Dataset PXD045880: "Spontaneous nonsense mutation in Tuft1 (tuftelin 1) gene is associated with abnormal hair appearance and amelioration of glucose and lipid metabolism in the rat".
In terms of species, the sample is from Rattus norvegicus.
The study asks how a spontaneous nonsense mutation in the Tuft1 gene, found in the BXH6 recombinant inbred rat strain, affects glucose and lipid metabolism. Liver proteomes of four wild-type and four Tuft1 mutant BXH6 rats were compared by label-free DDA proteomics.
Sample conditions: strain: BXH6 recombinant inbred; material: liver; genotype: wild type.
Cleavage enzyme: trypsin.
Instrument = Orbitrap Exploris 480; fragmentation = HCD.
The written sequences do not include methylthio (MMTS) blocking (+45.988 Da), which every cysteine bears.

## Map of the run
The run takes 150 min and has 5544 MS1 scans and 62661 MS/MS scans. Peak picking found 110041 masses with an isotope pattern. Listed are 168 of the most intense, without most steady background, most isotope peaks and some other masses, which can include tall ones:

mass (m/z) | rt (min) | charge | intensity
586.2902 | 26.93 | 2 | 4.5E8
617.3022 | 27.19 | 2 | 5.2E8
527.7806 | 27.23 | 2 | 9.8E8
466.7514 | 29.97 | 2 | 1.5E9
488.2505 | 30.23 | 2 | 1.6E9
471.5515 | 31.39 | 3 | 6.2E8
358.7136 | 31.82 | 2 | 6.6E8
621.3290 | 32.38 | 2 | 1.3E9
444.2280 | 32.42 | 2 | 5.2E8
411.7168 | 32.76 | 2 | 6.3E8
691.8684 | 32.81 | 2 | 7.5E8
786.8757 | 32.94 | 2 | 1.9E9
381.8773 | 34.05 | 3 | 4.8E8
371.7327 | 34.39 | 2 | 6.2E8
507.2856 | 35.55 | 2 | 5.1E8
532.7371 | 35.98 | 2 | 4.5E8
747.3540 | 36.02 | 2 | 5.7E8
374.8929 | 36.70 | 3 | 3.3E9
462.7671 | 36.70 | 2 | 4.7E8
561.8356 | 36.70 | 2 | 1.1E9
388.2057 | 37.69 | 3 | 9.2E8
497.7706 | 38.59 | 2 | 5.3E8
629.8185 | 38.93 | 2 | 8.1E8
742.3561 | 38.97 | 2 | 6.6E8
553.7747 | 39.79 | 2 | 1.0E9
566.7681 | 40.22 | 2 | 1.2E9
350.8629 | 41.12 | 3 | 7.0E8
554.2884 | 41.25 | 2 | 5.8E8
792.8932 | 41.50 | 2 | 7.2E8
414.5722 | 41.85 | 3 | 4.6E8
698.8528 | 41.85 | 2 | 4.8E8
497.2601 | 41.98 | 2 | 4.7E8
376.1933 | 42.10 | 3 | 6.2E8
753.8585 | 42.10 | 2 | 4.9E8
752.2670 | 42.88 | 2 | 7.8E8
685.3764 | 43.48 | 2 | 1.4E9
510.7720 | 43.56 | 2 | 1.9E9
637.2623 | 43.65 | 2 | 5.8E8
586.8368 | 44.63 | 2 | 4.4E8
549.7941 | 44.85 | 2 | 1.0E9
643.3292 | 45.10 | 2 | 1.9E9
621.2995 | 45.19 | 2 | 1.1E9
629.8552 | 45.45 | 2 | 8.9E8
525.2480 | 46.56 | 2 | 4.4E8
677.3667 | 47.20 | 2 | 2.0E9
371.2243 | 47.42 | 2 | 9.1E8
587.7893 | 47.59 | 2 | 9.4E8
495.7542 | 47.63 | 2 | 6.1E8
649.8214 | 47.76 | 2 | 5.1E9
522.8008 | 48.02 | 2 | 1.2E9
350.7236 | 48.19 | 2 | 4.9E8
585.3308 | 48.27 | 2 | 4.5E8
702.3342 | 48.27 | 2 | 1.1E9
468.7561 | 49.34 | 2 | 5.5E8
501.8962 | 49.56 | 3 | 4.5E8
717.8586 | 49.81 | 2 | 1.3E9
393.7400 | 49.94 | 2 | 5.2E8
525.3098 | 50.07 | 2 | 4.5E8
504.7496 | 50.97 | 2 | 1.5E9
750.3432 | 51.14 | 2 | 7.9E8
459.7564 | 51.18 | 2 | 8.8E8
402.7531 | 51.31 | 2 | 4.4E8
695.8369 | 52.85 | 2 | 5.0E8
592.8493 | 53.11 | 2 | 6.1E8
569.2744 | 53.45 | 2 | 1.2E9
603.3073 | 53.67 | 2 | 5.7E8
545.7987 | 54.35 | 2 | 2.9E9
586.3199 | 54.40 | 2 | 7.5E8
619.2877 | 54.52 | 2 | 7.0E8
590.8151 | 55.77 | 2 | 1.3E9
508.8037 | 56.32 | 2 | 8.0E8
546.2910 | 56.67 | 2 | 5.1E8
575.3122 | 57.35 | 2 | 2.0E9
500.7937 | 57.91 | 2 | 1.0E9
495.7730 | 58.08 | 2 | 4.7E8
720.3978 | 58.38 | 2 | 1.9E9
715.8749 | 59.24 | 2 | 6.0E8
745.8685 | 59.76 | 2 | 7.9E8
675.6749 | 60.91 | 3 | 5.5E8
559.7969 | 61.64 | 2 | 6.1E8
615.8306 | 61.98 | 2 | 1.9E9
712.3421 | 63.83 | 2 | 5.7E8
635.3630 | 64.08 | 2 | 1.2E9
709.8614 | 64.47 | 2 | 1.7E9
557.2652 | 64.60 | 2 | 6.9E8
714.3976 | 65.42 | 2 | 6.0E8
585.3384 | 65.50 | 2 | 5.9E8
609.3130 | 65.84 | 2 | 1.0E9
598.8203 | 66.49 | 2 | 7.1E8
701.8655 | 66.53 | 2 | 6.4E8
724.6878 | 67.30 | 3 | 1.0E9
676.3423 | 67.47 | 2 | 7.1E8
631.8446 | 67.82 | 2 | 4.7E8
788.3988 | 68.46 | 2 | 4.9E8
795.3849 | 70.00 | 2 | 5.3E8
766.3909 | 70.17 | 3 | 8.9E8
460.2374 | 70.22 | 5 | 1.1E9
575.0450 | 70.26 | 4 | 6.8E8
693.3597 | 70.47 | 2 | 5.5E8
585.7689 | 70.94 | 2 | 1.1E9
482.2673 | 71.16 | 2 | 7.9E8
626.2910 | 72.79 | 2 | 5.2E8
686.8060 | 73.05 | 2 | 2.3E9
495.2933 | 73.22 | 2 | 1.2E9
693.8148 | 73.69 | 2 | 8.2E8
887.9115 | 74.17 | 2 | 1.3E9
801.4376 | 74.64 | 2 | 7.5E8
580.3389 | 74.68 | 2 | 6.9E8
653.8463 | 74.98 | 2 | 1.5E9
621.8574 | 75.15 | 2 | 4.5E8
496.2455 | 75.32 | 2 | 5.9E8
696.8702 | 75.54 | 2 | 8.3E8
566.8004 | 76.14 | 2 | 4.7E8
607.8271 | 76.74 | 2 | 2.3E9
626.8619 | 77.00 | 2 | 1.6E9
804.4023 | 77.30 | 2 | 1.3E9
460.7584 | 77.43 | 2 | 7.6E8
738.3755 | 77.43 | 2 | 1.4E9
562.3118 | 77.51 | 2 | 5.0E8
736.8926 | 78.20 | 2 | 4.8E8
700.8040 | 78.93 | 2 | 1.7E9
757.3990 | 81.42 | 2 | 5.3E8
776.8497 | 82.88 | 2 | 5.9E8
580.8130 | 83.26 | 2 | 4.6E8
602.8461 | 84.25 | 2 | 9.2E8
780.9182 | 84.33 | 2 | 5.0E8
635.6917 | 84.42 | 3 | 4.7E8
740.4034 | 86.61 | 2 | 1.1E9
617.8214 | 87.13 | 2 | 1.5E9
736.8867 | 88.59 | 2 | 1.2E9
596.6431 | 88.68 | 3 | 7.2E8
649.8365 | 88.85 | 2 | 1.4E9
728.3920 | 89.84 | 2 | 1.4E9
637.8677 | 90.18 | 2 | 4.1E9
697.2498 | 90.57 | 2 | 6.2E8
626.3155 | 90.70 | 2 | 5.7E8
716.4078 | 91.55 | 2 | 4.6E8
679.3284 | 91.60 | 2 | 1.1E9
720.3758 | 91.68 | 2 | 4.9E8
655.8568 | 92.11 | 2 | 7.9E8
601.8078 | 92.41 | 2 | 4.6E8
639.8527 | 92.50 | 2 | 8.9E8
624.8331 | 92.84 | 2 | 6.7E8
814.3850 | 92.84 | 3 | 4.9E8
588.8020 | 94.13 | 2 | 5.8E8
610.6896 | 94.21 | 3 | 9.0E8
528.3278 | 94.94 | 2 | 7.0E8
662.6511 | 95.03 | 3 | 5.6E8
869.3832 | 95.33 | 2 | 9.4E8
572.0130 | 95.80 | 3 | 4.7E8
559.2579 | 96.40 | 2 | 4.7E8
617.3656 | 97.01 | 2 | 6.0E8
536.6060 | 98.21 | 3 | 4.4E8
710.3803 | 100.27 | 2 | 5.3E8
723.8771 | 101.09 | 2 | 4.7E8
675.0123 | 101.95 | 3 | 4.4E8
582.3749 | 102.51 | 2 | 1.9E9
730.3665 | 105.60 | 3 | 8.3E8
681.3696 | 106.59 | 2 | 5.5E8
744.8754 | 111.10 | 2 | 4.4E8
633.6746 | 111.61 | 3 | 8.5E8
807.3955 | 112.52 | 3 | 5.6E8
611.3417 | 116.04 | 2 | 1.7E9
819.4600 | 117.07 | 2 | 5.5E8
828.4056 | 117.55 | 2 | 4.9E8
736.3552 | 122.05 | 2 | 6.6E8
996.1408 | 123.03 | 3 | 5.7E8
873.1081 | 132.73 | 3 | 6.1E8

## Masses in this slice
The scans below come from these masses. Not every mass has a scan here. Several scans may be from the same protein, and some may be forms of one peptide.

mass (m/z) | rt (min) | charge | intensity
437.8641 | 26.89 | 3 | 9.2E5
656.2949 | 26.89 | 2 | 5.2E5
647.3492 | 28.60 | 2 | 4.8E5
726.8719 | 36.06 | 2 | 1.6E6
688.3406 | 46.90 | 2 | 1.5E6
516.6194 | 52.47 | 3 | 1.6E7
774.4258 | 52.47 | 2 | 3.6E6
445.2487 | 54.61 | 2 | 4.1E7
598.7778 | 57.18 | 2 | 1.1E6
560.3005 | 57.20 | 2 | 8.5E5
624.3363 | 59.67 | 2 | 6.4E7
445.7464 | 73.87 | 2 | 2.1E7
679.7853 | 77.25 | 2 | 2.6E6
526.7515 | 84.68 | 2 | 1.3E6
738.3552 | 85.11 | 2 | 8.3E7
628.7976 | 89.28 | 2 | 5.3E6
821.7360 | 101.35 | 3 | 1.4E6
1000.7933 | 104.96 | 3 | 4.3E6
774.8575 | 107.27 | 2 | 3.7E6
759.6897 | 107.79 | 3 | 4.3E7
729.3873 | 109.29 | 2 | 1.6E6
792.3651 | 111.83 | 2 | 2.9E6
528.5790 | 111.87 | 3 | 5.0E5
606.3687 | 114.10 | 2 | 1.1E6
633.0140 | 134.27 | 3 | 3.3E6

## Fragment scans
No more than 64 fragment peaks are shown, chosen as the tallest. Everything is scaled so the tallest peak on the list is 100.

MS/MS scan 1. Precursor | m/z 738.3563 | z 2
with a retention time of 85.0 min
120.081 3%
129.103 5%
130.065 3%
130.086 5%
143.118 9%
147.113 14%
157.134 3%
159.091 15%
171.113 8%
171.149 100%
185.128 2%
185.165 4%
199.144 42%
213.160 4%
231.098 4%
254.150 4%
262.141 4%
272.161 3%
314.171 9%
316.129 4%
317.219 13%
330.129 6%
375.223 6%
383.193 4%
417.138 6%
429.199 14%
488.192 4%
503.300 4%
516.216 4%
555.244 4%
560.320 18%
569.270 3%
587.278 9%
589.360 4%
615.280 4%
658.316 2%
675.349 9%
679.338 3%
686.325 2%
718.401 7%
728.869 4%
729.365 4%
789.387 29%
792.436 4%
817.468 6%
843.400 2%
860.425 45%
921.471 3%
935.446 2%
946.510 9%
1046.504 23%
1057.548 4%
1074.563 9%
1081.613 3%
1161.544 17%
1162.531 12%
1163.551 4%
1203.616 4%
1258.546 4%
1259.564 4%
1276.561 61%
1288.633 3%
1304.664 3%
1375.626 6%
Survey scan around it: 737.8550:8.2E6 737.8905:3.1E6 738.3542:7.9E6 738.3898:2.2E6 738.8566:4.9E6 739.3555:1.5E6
Proposed peptide: VVDDWANDGWGLK selected as M+1 (90%)
Peak assignments:
147.113  y1
317.219  y3
503.300  y4
560.320  y5
675.349  y6
789.387  y7
860.425  y8
1046.504  y9
1161.544  y10
1276.561  y11
1375.626  y12
199.144  b2
314.171  b3
429.199  b4
615.280  b5
686.325  b6
129.103  y1-18
130.086  y1-17
658.316  y6-17
843.400  y8-17
1258.546  y11-18
171.149  a2
143.118  GL-28 internal
171.113  GL internal
330.129  VDD internal
417.138  DDW internal
159.091  imm W

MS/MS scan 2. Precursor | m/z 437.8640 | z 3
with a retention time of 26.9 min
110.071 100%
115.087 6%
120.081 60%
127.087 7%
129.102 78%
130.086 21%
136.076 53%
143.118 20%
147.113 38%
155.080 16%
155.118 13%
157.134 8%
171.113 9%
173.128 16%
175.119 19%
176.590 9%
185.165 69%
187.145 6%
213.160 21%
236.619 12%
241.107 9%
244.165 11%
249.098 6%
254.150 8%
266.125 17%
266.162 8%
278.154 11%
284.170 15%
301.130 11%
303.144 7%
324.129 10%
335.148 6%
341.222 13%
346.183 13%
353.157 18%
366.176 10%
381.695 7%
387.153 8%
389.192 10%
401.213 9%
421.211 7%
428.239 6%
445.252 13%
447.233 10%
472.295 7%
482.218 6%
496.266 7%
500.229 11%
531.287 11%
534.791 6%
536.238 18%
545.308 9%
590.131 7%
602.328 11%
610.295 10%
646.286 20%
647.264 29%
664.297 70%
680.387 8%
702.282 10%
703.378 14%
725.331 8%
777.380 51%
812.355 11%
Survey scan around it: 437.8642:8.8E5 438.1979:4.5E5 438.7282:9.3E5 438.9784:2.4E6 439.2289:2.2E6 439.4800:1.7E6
Proposed peptide: HQSFSDYYHK (99%)
Protein: Store-operated calcium entry-associated regulatory factor (Saraf, Q6AYN2)
Peak assignments:
147.113  y1
284.170  y2
447.233  y3
610.295  y4
725.331  y5
812.355  y6
266.125  b2
353.157  b3
500.229  b4
702.282  b6
129.102  y1-18
130.086  y1-17
266.162  y2-18
249.098  b2-17
335.148  b3-18
482.218  b4-18
110.071  imm H
120.081  imm F
136.076  imm Y

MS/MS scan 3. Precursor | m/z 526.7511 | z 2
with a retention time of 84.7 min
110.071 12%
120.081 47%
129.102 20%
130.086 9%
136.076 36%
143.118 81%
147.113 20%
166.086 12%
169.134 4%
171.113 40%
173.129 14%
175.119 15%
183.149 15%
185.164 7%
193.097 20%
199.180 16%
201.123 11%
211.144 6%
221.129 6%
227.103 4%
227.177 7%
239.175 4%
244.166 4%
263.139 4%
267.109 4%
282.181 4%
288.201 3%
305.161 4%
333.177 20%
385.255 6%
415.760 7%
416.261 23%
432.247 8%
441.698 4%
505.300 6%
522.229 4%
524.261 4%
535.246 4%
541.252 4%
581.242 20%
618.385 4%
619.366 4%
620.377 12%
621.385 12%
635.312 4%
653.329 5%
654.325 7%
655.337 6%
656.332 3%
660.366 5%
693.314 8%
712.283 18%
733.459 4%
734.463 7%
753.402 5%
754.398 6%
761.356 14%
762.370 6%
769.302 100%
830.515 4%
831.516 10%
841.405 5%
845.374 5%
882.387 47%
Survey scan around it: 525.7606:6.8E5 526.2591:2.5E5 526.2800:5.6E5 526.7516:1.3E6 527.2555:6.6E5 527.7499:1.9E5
Proposed peptide: GLLGMCVGEK (99%)
Protein: Peptidyl-prolyl cis-trans isomerase FKBP9 (Fkbp9, Q66H94)
Peak assignments:
147.113  y1
333.177  y3
432.247  y4
581.242  y5
712.283  y6
769.302  y7
882.387  y8
441.698  y8^2
171.113  b2
129.102  y1-18
130.086  y1-17
143.118  a2
199.180  LL-28 internal
227.177  LL internal

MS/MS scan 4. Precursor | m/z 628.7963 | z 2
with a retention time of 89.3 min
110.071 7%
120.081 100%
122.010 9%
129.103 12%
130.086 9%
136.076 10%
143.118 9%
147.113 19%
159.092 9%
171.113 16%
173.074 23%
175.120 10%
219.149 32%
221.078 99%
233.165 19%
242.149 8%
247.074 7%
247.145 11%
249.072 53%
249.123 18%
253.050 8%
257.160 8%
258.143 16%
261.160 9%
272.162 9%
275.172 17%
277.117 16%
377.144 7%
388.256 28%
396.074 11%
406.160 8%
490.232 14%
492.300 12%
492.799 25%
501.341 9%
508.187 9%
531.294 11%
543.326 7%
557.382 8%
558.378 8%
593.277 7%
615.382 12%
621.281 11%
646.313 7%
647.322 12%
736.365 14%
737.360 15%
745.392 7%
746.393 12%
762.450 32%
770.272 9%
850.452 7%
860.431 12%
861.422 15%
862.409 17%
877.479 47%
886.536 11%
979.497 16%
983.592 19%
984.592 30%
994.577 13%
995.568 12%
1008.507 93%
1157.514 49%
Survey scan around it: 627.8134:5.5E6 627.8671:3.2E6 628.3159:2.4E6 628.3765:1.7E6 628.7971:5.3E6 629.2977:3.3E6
Proposed peptide: VCMDFNIIQK (99%)
Protein: Isoleucine--tRNA ligase, cytoplasmic (Iars1, F1LS86)
Peak assignments:
147.113  y1
275.172  y2
388.256  y3
501.341  y4
615.382  y5
762.450  y6
877.479  y7
1157.514  y9
249.072  b2
129.103  y1-18
130.086  y1-17
257.160  y2-18
258.143  y2-17
221.078  a2
242.149  IQ internal
247.074  MD internal
377.144  DFN internal
396.074  CMD internal
490.232  DFNI internal
508.187  MDFN internal
120.081  imm F

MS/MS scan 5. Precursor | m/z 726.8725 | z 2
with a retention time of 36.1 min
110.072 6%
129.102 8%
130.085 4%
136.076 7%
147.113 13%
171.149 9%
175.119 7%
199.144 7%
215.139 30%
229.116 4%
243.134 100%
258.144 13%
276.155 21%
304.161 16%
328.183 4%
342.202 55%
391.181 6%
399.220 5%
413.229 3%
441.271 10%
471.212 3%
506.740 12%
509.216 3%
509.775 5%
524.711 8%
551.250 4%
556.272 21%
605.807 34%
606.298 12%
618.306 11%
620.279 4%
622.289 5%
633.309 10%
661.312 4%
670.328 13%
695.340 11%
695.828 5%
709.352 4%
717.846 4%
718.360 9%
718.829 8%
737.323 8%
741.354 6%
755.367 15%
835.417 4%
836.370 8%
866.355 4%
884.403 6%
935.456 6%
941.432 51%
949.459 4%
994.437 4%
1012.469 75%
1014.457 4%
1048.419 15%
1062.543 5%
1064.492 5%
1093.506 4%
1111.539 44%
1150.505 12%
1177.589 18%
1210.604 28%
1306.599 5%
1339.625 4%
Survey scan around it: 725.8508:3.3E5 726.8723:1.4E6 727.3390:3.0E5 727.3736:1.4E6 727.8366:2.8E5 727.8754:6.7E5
Proposed peptide: IEVVAGEHNIDEK (99%)
Protein: Coagulation factor IX (F9, P16296)
Peak assignments:
147.113  y1
276.155  y2
391.181  y3
618.306  y5
755.367  y6
884.403  y7
941.432  y8
1012.469  y9
506.740  y9^2
1111.539  y10
556.272  y10^2
1210.604  y11
605.807  y11^2
670.328  y12^2
243.134  b2
342.202  b3
441.271  b4
1177.589  b11
129.102  y1-18
130.085  y1-17
258.144  y2-18
215.139  a2
718.360  parent-17^2
171.149  VV-28 internal
199.144  VV internal
229.116  EV internal
110.072  imm H

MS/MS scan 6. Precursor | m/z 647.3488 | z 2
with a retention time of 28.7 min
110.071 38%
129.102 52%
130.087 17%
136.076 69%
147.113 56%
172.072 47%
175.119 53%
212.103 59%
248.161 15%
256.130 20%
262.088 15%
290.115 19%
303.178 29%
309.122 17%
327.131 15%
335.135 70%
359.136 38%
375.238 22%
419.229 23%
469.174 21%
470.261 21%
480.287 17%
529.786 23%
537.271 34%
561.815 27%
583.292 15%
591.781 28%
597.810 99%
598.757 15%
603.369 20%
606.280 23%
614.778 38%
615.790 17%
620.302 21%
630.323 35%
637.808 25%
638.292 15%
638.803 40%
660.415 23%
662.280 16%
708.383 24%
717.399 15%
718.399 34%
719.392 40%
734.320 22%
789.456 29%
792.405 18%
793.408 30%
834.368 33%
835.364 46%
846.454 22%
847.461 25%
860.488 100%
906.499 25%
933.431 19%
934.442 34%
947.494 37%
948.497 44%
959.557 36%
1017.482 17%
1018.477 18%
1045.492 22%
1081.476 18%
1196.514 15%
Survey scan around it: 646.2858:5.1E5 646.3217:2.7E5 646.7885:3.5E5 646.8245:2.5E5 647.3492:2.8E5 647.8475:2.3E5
Proposed peptide: GNYVAEKISGQK (99%)
Protein: Betaine--homocysteine S-methyltransferase 1 (Bhmt, O09171)
Peak assignments:
147.113  y1
419.229  y4
660.415  y6
789.456  y7
860.488  y8
959.557  y9
480.287  y9^2
561.815  y10^2
172.072  b2
335.135  b3
129.102  y1-18
130.087  y1-17
136.076  imm Y

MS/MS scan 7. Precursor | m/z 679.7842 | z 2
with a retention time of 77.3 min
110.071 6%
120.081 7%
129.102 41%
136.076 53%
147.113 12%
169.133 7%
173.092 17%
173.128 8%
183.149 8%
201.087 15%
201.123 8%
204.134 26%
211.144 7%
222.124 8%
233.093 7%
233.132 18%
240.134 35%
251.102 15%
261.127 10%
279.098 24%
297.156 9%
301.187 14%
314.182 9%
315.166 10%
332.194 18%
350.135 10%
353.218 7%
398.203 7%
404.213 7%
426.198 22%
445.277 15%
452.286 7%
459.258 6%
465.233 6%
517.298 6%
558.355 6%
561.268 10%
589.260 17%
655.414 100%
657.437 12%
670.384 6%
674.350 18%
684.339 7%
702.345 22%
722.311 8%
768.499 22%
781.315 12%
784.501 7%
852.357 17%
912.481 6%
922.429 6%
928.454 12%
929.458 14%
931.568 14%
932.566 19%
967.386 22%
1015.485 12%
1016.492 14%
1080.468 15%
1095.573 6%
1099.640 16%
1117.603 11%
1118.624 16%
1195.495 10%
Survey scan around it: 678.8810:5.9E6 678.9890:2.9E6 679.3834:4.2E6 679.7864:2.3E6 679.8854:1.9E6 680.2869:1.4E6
Proposed peptide: YDLDACDIQEK (99%)
Protein: Cyclin-G-associated kinase (Gak, P97874)
Peak assignments:
147.113  y1
404.213  y3
517.298  y4
781.315  y6
852.357  y7
967.386  y8
1080.468  y9
1195.495  y10
279.098  b2
129.102  y1-18
251.102  a2
136.076  imm Y

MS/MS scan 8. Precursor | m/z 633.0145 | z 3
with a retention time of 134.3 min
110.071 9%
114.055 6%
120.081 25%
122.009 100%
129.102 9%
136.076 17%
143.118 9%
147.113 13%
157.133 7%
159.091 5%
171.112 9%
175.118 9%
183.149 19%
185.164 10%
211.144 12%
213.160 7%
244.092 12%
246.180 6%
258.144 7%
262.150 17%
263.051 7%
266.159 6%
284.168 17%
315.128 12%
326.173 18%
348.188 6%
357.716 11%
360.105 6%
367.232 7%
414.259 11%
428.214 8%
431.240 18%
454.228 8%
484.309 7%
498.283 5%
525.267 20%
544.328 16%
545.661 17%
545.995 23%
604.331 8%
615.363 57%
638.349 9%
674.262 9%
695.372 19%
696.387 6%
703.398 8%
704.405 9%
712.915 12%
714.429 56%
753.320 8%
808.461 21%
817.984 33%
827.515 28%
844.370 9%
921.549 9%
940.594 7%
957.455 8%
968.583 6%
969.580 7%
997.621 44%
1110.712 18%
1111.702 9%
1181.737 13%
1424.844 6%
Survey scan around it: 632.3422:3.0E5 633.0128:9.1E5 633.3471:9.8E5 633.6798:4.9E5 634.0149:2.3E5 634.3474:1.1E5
Proposed peptide: (ac)-ACPLDQAIGLLVAIFHK (90%)
Protein: Protein S100-A6 (S100a6, P05964)
Peak assignments:
147.113  y1
284.168  y2
431.240  y3
544.328  y4
615.363  y5
714.429  y6
357.716  y6^2
827.515  y7
414.259  y7^2
940.594  y8
997.621  y9
1110.712  y10
1181.737  y11
1424.844  y13
712.915  y13^2
817.984  y15^2
545.661  y15^3
114.055  b1
263.051  b2
360.105  b3
129.102  y1-18
266.159  y2-18
704.405  y13-17^2
143.118  IG-28 internal
171.112  IG internal
183.149  PL-28 internal
185.164  LV-28 internal
211.144  PL internal
213.160  LV internal
244.092  DQ internal
315.128  DQA internal
326.173  PLD internal
428.214  LDQA internal
454.228  PLDQ internal
525.267  PLDQA internal
638.349  PLDQAI internal
110.071  imm H
120.081  imm F
545.995  y15^3 iso1

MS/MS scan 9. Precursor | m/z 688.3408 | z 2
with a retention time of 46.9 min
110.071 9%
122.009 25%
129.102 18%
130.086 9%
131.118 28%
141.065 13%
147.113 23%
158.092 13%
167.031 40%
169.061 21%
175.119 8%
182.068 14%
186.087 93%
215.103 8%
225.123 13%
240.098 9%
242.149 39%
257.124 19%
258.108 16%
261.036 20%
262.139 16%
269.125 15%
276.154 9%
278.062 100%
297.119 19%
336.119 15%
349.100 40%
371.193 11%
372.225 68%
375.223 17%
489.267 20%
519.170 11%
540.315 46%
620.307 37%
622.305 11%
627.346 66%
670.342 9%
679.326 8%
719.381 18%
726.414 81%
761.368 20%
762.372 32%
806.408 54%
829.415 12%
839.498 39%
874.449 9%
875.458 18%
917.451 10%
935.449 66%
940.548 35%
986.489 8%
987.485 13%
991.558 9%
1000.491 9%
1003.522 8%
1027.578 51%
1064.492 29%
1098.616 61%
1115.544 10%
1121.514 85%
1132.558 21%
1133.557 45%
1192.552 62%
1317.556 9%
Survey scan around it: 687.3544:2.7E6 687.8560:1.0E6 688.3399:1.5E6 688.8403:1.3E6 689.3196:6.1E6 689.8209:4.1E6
Proposed peptide: CQASTIVSPAPGAK (99%)
Protein: Eukaryotic translation initiation factor 2D (Eif2d, Q5PPG7)
Peak assignments:
147.113  y1
372.225  y4
540.315  y6
627.346  y7
726.414  y8
839.498  y9
940.548  y10
1027.578  y11
1098.616  y12
278.062  b2
349.100  b3
129.102  y1-18
130.086  y1-17
261.036  b2-17
519.170  b5-18
122.009  a1
Probable co-eluting peptide: ANAGEESVMNLDK [z=2] - b2 186.087, b3 257.124, y2 262.139, y3 375.223, y4 489.267, y5 620.307, y6 719.381, y7 806.408, y8 935.449, y9 1064.492, y10 1121.514, y11 1192.552

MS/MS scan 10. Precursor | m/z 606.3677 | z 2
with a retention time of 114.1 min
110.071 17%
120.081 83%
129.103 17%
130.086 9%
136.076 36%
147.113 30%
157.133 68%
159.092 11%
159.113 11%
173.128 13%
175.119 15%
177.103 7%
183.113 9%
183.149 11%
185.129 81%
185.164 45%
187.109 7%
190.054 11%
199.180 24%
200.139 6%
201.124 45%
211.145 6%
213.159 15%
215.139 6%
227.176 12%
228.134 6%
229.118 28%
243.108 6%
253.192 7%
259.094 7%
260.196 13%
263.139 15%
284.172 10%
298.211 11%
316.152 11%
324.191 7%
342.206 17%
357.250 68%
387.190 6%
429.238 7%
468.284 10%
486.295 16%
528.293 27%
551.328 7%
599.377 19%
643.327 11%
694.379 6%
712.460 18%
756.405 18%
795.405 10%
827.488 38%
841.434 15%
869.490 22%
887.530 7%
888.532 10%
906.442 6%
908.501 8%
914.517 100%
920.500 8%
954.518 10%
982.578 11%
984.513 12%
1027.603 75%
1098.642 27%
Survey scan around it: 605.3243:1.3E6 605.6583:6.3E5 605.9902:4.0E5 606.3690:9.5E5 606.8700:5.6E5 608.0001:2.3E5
Proposed peptide: LALSDLLEPLK (99%)
Protein: UTP14A small subunit processome component (Utp14a, A0A8I6AJ81)
Peak assignments:
147.113  y1
260.196  y2
357.250  y3
486.295  y4
599.377  y5
712.460  y6
827.488  y7
914.517  y8
1027.603  y9
1098.642  y10
185.129  b2
298.211  b3
129.103  y1-18
130.086  y1-17
468.284  y4-18
157.133  a2
173.128  LS-28 internal
183.113  LS-18 internal
183.149  PL-28 internal
199.180  LL-28 internal
201.124  LS internal
211.145  PL internal
227.176  LL internal
229.118  DL internal
316.152  LSD internal
387.190  ALSD internal
429.238  LSDL internal

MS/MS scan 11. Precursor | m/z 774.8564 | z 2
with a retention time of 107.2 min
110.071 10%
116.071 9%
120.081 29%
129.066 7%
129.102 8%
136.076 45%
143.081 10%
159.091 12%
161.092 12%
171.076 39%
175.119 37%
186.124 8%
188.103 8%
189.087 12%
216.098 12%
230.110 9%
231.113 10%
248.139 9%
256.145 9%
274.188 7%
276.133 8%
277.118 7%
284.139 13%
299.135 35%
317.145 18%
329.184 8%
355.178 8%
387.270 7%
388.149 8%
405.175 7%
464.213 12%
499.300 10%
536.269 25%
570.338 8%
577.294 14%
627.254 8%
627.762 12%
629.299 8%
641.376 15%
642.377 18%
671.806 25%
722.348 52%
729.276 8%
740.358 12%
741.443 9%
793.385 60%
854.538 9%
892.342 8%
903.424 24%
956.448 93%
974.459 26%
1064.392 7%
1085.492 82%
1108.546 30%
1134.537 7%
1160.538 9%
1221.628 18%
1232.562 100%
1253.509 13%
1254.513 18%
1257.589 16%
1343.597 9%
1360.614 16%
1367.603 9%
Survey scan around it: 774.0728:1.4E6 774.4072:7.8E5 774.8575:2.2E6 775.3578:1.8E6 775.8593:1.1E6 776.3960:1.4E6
Proposed peptide: STQFEYAWCLVR (99%)
Protein: Mitochondrial fission 1 protein (Fis1, P84817)
Peak assignments:
175.119  y1
274.188  y2
387.270  y3
536.269  y4
722.348  y5
793.385  y6
956.448  y7
1085.492  y8
1232.562  y9
1360.614  y10
189.087  b2
317.145  b3
464.213  b4
1343.597  y10-17
671.806  y10-18^2
171.076  b2-18
299.135  b3-18
161.092  a2
248.139  QF-28 internal
276.133  QF internal
277.118  FE internal
405.175  QFE internal
120.081  imm F
136.076  imm Y
159.091  imm W

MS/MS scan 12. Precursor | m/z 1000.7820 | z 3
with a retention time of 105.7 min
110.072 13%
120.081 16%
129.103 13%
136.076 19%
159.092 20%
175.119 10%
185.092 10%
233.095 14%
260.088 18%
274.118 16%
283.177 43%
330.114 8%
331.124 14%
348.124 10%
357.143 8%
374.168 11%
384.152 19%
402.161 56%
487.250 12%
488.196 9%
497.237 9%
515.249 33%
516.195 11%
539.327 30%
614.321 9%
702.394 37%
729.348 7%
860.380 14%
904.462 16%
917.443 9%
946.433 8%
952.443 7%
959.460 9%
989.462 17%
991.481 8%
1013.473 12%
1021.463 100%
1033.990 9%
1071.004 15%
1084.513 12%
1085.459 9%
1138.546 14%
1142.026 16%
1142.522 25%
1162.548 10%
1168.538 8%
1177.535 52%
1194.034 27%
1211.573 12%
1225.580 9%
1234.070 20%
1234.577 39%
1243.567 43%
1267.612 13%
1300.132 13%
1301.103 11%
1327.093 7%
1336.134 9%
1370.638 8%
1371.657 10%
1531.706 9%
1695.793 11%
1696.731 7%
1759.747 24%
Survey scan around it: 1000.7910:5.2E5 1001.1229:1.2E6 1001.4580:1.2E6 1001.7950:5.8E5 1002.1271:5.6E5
Proposed peptide: SGDAAIVDMVPGKPM(ox)CVESFSDYPPLGR (90%)
Protein: Elongation factor 1-alpha 1 (Eef1a1, P62630)
Peak assignments:
175.119  y1
539.327  y5
702.394  y6
904.462  y8
1138.546  y10
1267.612  y11
1759.747  y15
1021.463  y18^2
1071.004  y19^2
1194.034  y21^2
1243.567  y22^2
1300.132  y23^2
260.088  b3
331.124  b4
402.161  b5
515.249  b6
614.321  b7
729.348  b8
860.380  b9
959.460  b10
989.462  y18-64^2
1211.573  y22-64^2
1234.577  y22-18^2
1327.093  y24-17^2
384.152  b5-18
497.237  b6-18
374.168  a5
487.250  a6
283.177  PGK internal
120.081  imm F
136.076  imm Y

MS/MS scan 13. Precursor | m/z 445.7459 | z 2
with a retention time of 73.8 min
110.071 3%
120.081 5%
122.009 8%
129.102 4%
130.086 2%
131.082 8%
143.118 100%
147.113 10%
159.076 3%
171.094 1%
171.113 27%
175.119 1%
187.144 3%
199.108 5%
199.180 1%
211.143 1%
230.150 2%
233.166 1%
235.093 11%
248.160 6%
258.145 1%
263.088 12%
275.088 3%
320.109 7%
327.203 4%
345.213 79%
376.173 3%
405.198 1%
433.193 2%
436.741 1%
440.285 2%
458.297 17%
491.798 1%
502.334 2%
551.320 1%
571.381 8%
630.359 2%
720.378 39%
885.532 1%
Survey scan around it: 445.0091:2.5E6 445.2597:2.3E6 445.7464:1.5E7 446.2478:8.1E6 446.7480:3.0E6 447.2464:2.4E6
Proposed peptide: GLCIIPTK (99%)
Protein: Xanthine dehydrogenase/oxidase (Xdh, P22985)
Peak assignments:
147.113  y1
248.160  y2
345.213  y3
458.297  y4
571.381  y5
720.378  y6
171.113  b2
320.109  b3
433.193  b4
129.102  y1-18
130.086  y1-17
230.150  y2-18
327.203  y3-18
440.285  y4-18
143.118  a2
405.198  a4
436.741  parent-18^2
199.108  PT internal
211.143  IP internal
235.093  LC-28 internal
263.088  LC internal
376.173  LCI internal

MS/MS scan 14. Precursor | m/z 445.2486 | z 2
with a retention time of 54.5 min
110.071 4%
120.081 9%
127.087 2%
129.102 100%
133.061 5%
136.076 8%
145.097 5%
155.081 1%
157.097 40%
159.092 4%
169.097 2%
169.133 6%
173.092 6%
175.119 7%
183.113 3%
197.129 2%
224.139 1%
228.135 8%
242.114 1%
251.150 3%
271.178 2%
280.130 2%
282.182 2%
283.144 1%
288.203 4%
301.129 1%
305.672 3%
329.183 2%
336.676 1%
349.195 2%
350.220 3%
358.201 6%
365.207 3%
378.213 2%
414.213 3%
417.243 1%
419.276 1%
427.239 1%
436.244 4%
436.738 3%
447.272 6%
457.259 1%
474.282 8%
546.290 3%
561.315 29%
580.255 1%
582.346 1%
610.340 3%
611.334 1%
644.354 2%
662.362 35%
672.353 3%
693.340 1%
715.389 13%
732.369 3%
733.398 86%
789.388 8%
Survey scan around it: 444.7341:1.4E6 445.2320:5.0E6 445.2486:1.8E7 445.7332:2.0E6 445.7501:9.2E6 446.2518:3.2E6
Proposed peptide: GVATSWLR (99%)
Protein: NADPH--cytochrome P450 reductase (Por, P00388)
Peak assignments:
175.119  y1
288.203  y2
474.282  y3
561.315  y4
662.362  y5
733.398  y6
157.097  b2
228.135  b3
329.183  b4
271.178  y2-17
457.259  y3-17
644.354  y5-18
358.201  y6-18^2
129.102  a2
436.244  parent-18^2
436.738  parent-17^2
145.097  AT-28 internal
155.081  AT-18 internal
173.092  AT internal
159.092  imm W

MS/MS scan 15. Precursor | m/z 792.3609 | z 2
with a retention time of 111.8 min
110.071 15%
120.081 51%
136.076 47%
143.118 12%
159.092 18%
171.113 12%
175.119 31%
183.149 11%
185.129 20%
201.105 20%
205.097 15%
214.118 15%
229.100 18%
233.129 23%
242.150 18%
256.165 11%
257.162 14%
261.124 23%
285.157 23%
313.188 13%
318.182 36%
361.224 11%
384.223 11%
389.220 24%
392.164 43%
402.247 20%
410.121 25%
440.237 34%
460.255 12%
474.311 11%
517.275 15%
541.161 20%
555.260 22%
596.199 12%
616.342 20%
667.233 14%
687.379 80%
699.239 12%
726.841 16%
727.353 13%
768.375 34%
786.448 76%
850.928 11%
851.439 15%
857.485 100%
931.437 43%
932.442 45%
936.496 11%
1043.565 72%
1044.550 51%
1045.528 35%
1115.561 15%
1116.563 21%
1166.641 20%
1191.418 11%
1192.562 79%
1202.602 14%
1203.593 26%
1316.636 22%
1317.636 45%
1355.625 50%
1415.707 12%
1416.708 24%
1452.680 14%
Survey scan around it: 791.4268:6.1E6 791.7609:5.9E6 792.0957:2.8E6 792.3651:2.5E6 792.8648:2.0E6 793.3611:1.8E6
Proposed peptide: MPYCWAVAVDNLR (99%)
Protein: NAD kinase 2, mitochondrial (Nadk2, A0A096MKG5)
Peak assignments:
175.119  y1
402.247  y3
517.275  y4
616.342  y5
687.379  y6
786.448  y7
857.485  y8
1043.565  y9
1192.562  y10
1355.625  y11
1452.680  y12
726.841  y12^2
229.100  b2
392.164  b3
541.161  b4
201.105  a2
143.118  AV-28 internal
171.113  AV internal
233.129  PY-28 internal
242.150  AVA internal
261.124  PY internal
410.121  PYC internal
596.199  PYCW internal
667.233  PYCWA internal
136.076  imm Y
159.092  imm W
Probable co-eluting peptide: FGLALAVAGGVVNSALYNVDAGHR [z=3] - b2 205.097, b3 318.182, b4 389.220, y4 440.237, y5 555.260, y7 768.375, y8 931.437, y10 1115.561, y12 1316.636, y13 1415.707

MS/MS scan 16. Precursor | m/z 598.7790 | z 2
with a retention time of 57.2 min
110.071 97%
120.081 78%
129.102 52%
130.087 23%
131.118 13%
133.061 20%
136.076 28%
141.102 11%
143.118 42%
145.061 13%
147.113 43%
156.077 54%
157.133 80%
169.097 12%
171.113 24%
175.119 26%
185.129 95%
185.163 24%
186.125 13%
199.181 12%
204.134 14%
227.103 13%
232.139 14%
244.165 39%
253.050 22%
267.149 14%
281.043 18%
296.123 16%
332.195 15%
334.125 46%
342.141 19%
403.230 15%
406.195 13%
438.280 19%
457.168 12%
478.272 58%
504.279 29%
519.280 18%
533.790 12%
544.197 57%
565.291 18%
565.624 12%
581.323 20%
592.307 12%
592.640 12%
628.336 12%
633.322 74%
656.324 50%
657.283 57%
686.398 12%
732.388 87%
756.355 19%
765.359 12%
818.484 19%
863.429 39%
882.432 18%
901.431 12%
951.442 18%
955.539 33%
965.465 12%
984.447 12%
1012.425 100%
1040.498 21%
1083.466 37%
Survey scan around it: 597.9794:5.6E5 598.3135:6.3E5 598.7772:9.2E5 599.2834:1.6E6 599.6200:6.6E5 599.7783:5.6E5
Proposed peptide: LACMVETAQGK (99%)
Protein: ATP-dependent RNA helicase DHX29 (Dhx29, D3ZHW0)
Peak assignments:
147.113  y1
204.134  y2
332.195  y3
403.230  y4
504.279  y5
633.322  y6
732.388  y7
863.429  y8
1012.425  y9
1083.466  y10
185.129  b2
334.125  b3
129.102  y1-18
130.087  y1-17
186.125  y2-18
157.133  a2

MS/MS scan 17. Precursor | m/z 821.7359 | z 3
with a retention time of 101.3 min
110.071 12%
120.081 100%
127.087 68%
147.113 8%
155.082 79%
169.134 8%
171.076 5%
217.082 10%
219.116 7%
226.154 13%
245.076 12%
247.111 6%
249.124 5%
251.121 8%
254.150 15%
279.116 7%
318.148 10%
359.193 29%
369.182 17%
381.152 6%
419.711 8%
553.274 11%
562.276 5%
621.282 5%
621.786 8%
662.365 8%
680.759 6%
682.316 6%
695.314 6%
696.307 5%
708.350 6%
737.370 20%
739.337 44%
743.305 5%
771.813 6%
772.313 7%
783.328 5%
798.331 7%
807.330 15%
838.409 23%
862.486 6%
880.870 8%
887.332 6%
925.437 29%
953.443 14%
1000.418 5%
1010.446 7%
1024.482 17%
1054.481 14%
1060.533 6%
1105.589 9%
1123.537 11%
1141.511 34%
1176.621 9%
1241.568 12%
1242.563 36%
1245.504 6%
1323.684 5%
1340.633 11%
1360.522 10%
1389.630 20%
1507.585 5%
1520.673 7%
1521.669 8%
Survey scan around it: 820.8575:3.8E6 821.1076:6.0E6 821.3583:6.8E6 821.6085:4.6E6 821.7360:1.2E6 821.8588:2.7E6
Proposed peptide: DEVTCVGHIIGAVVADTPEHAQR (90%)
Protein: Xanthine dehydrogenase/oxidase (Xdh, P22985)
Peak assignments:
737.370  y6
369.182  y6^2
838.409  y7
419.711  y7^2
953.443  y8
1024.482  y9
1123.537  y10
562.276  y10^2
1060.533  y20^2
245.076  b2
887.332  b8
1000.418  b9
1241.568  b12
621.282  b12^2
1340.633  b13
553.274  y10-18^2
217.082  a2
110.071  imm H
621.786  b12^2 iso1

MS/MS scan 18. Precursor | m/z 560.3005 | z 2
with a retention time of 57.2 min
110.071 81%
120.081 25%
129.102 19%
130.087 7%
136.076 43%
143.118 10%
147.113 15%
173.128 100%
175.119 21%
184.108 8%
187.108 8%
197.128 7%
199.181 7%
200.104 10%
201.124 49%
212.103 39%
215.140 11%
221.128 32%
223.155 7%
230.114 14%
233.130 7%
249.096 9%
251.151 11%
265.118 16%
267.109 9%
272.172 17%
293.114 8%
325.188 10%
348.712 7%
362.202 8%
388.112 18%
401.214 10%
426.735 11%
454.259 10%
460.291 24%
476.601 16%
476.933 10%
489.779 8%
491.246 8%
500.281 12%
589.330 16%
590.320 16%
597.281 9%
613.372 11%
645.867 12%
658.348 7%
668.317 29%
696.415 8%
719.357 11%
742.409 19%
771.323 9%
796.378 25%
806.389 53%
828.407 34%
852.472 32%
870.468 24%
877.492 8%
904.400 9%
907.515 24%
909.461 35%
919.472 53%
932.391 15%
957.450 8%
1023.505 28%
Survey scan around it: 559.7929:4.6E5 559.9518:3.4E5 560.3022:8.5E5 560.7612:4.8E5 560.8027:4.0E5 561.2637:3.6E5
Proposed peptide: SILSEVESQK (99%)
Protein: Similar to 2610033H07Rik protein (Predicted), isoform CRA_b (Nop14, A6IK19)
Peak assignments:
147.113  y1
362.202  y3
491.246  y4
590.320  y5
719.357  y6
806.389  y7
919.472  y8
201.124  b2
129.102  y1-18
130.087  y1-17
173.128  a2

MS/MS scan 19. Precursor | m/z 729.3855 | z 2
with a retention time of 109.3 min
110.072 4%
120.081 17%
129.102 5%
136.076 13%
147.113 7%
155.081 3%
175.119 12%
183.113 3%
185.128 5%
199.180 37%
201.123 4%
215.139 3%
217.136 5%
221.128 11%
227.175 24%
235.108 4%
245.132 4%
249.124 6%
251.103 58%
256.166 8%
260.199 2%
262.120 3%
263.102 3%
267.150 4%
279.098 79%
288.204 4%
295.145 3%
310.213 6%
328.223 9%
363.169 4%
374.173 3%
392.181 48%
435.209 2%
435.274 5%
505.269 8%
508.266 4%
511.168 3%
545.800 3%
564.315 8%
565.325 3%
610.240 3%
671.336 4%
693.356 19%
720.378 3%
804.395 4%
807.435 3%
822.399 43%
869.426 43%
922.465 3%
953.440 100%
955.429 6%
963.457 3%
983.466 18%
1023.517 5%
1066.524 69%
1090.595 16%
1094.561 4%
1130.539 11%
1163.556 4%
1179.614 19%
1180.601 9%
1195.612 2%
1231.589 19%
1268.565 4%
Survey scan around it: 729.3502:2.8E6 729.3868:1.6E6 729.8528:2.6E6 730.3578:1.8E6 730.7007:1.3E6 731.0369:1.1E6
Proposed peptide: LLTFNPTYCVLK (99%)
Protein: Ubiquitin conjugation factor E4 A (Ube4a, Q6P7A2)
Peak assignments:
147.113  y1
260.199  y2
508.266  y4
671.336  y5
869.426  y7
435.209  y7^2
983.466  y8
1130.539  y9
1231.589  y10
227.175  b2
328.223  b3
129.102  y1-18
310.213  b3-18
199.180  a2
720.378  parent-18^2
363.169  TFN internal
511.168  PTYC internal
610.240  PTYCV internal
120.081  imm F
136.076  imm Y
Probable co-eluting peptide: DYLLMEEEFIR [z=2] - y1 175.119, b2 279.098, y2 288.204, b3 392.181, y3 435.274, b4 505.269, y4 564.315, y5 693.356, y6 822.399, y7 953.440, y8 1066.524, y9 1179.614

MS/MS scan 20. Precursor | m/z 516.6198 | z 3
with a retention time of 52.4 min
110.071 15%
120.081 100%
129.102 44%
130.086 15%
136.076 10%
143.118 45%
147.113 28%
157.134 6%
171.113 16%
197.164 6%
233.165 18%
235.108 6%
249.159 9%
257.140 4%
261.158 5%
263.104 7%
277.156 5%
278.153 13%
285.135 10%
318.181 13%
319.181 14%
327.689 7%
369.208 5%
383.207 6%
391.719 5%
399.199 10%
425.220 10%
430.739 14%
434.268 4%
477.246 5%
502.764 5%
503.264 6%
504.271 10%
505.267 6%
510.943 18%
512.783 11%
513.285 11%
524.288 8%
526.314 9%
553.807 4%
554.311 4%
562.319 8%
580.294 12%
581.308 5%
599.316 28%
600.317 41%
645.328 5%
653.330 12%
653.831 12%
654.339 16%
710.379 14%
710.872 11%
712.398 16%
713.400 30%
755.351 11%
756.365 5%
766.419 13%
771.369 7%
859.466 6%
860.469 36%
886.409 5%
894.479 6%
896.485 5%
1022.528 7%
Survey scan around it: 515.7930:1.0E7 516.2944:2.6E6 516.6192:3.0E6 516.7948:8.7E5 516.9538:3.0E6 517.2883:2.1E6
Proposed peptide: KIFHQQLEVFMK (99%)
Protein: Betaine--homocysteine S-methyltransferase 1 (Bhmt, O09171)
Peak assignments:
147.113  y1
278.153  y2
425.220  y3
524.288  y4
653.330  y5
766.419  y6
894.479  y7
1022.528  y8
580.294  y9^2
653.831  y10^2
710.379  y11^2
526.314  b4
327.689  b5^2
391.719  b6^2
512.783  b8^2
562.319  b9^2
129.102  y1-18
130.086  y1-17
502.764  y8-18^2
503.264  y8-17^2
645.328  y10-17^2
319.181  b5-17^2
383.207  b6-17^2
504.271  b8-17^2
553.807  b9-17^2
510.943  parent-17^3
233.165  IF-28 internal
257.140  FH-28 internal
261.158  IF internal
285.135  FH internal
110.071  imm H
120.081  imm F
513.285  b8^2 iso1
554.311  b9-17^2 iso1
654.339  y10^2 iso1

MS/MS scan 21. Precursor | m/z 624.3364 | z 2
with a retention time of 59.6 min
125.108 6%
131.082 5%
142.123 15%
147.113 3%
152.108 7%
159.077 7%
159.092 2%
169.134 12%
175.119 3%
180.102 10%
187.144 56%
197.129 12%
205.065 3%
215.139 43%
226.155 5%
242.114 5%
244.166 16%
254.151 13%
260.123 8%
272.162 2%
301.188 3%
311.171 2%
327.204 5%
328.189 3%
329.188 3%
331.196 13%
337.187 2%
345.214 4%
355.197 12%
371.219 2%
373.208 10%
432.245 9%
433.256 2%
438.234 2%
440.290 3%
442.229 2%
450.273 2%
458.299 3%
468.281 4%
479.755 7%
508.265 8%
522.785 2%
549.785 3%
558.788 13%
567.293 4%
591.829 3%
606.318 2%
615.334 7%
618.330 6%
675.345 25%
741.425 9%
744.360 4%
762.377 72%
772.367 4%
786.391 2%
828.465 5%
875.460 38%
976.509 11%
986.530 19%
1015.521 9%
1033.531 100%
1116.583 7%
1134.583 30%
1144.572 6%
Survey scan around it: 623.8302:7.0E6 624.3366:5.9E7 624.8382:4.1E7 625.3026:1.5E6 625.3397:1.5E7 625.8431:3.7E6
Proposed peptide: LTGTLSGWTSPK (99%)
Protein: Aconitate hydratase, mitochondrial (Aco2, Q9ER34)
Peak assignments:
147.113  y1
244.166  y2
331.196  y3
432.245  y4
618.330  y5
675.345  y6
762.377  y7
875.460  y8
438.234  y8^2
976.509  y9
1033.531  y10
1134.583  y11
215.139  b2
272.162  b3
373.208  b4
226.155  y2-18
744.360  y7-18
479.755  y9-18^2
1015.521  y10-18
508.265  y10-18^2
558.788  y11-18^2
197.129  b2-18
254.151  b3-18
355.197  b4-18
468.281  b5-18
187.144  a2
345.214  a4
615.334  parent-18^2
131.082  TG-28 internal
159.077  TG internal
242.114  TGT-18 internal
260.123  TGT internal
159.092  imm W

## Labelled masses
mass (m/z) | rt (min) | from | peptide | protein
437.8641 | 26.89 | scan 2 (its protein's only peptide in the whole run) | HQSFSDYYHK | Saraf (rests on one peptide)
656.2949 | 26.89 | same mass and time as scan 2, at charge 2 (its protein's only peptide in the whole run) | HQSFSDYYHK | Saraf (rests on one peptide)
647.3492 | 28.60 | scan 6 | GNYVAEKISGQK | Bhmt
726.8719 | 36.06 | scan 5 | IEVVAGEHNIDEK | F9
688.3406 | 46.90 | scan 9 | CQASTIVSPAPGAK | Eif2d
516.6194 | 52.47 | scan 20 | KIFHQQLEVFMK | Bhmt
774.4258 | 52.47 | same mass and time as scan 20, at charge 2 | KIFHQQLEVFMK | Bhmt
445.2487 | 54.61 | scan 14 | GVATSWLR | Por
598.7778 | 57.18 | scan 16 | LACMVETAQGK | Dhx29
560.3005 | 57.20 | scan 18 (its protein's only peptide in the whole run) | SILSEVESQK | Nop14 (rests on one peptide)
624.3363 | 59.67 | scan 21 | LTGTLSGWTSPK | Aco2
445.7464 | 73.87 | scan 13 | GLCIIPTK | Xdh
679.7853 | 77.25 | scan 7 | YDLDACDIQEK | Gak
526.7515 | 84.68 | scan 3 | GLLGMCVGEK | Fkbp9
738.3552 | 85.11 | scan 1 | VVDDWANDGWGLK selected as M+1 | -
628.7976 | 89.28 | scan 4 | VCMDFNIIQK | Iars1
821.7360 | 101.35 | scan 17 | DEVTCVGHIIGAVVADTPEHAQR | Xdh
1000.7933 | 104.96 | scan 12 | SGDAAIVDMVPGKPM(ox)CVESFSDYPPLGR | Eef1a1
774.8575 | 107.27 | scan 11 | STQFEYAWCLVR | Fis1
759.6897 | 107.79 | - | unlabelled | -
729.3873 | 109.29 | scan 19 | LLTFNPTYCVLK | Ube4a
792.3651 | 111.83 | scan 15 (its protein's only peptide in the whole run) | MPYCWAVAVDNLR | Nadk2 (rests on one peptide)
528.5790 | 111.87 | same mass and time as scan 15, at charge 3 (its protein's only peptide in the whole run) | MPYCWAVAVDNLR | Nadk2 (rests on one peptide)
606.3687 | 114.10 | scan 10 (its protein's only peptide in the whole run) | LALSDLLEPLK | Utp14a (rests on one peptide)
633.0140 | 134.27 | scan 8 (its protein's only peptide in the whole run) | (ac)-ACPLDQAIGLLVAIFHK | S100a6 (rests on one peptide)

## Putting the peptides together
- Scans 6 and 20: 2 peptides of Betaine--homocysteine S-methyltransferase 1 (Bhmt, O09171). These scans cover residues 87-98 and 139-150 of its 407 residues.
- Scans 13 and 17: 2 peptides of Xanthine dehydrogenase/oxidase (Xdh, P22985). These scans cover residues 658-680 and 997-1004 of its 1331 residues.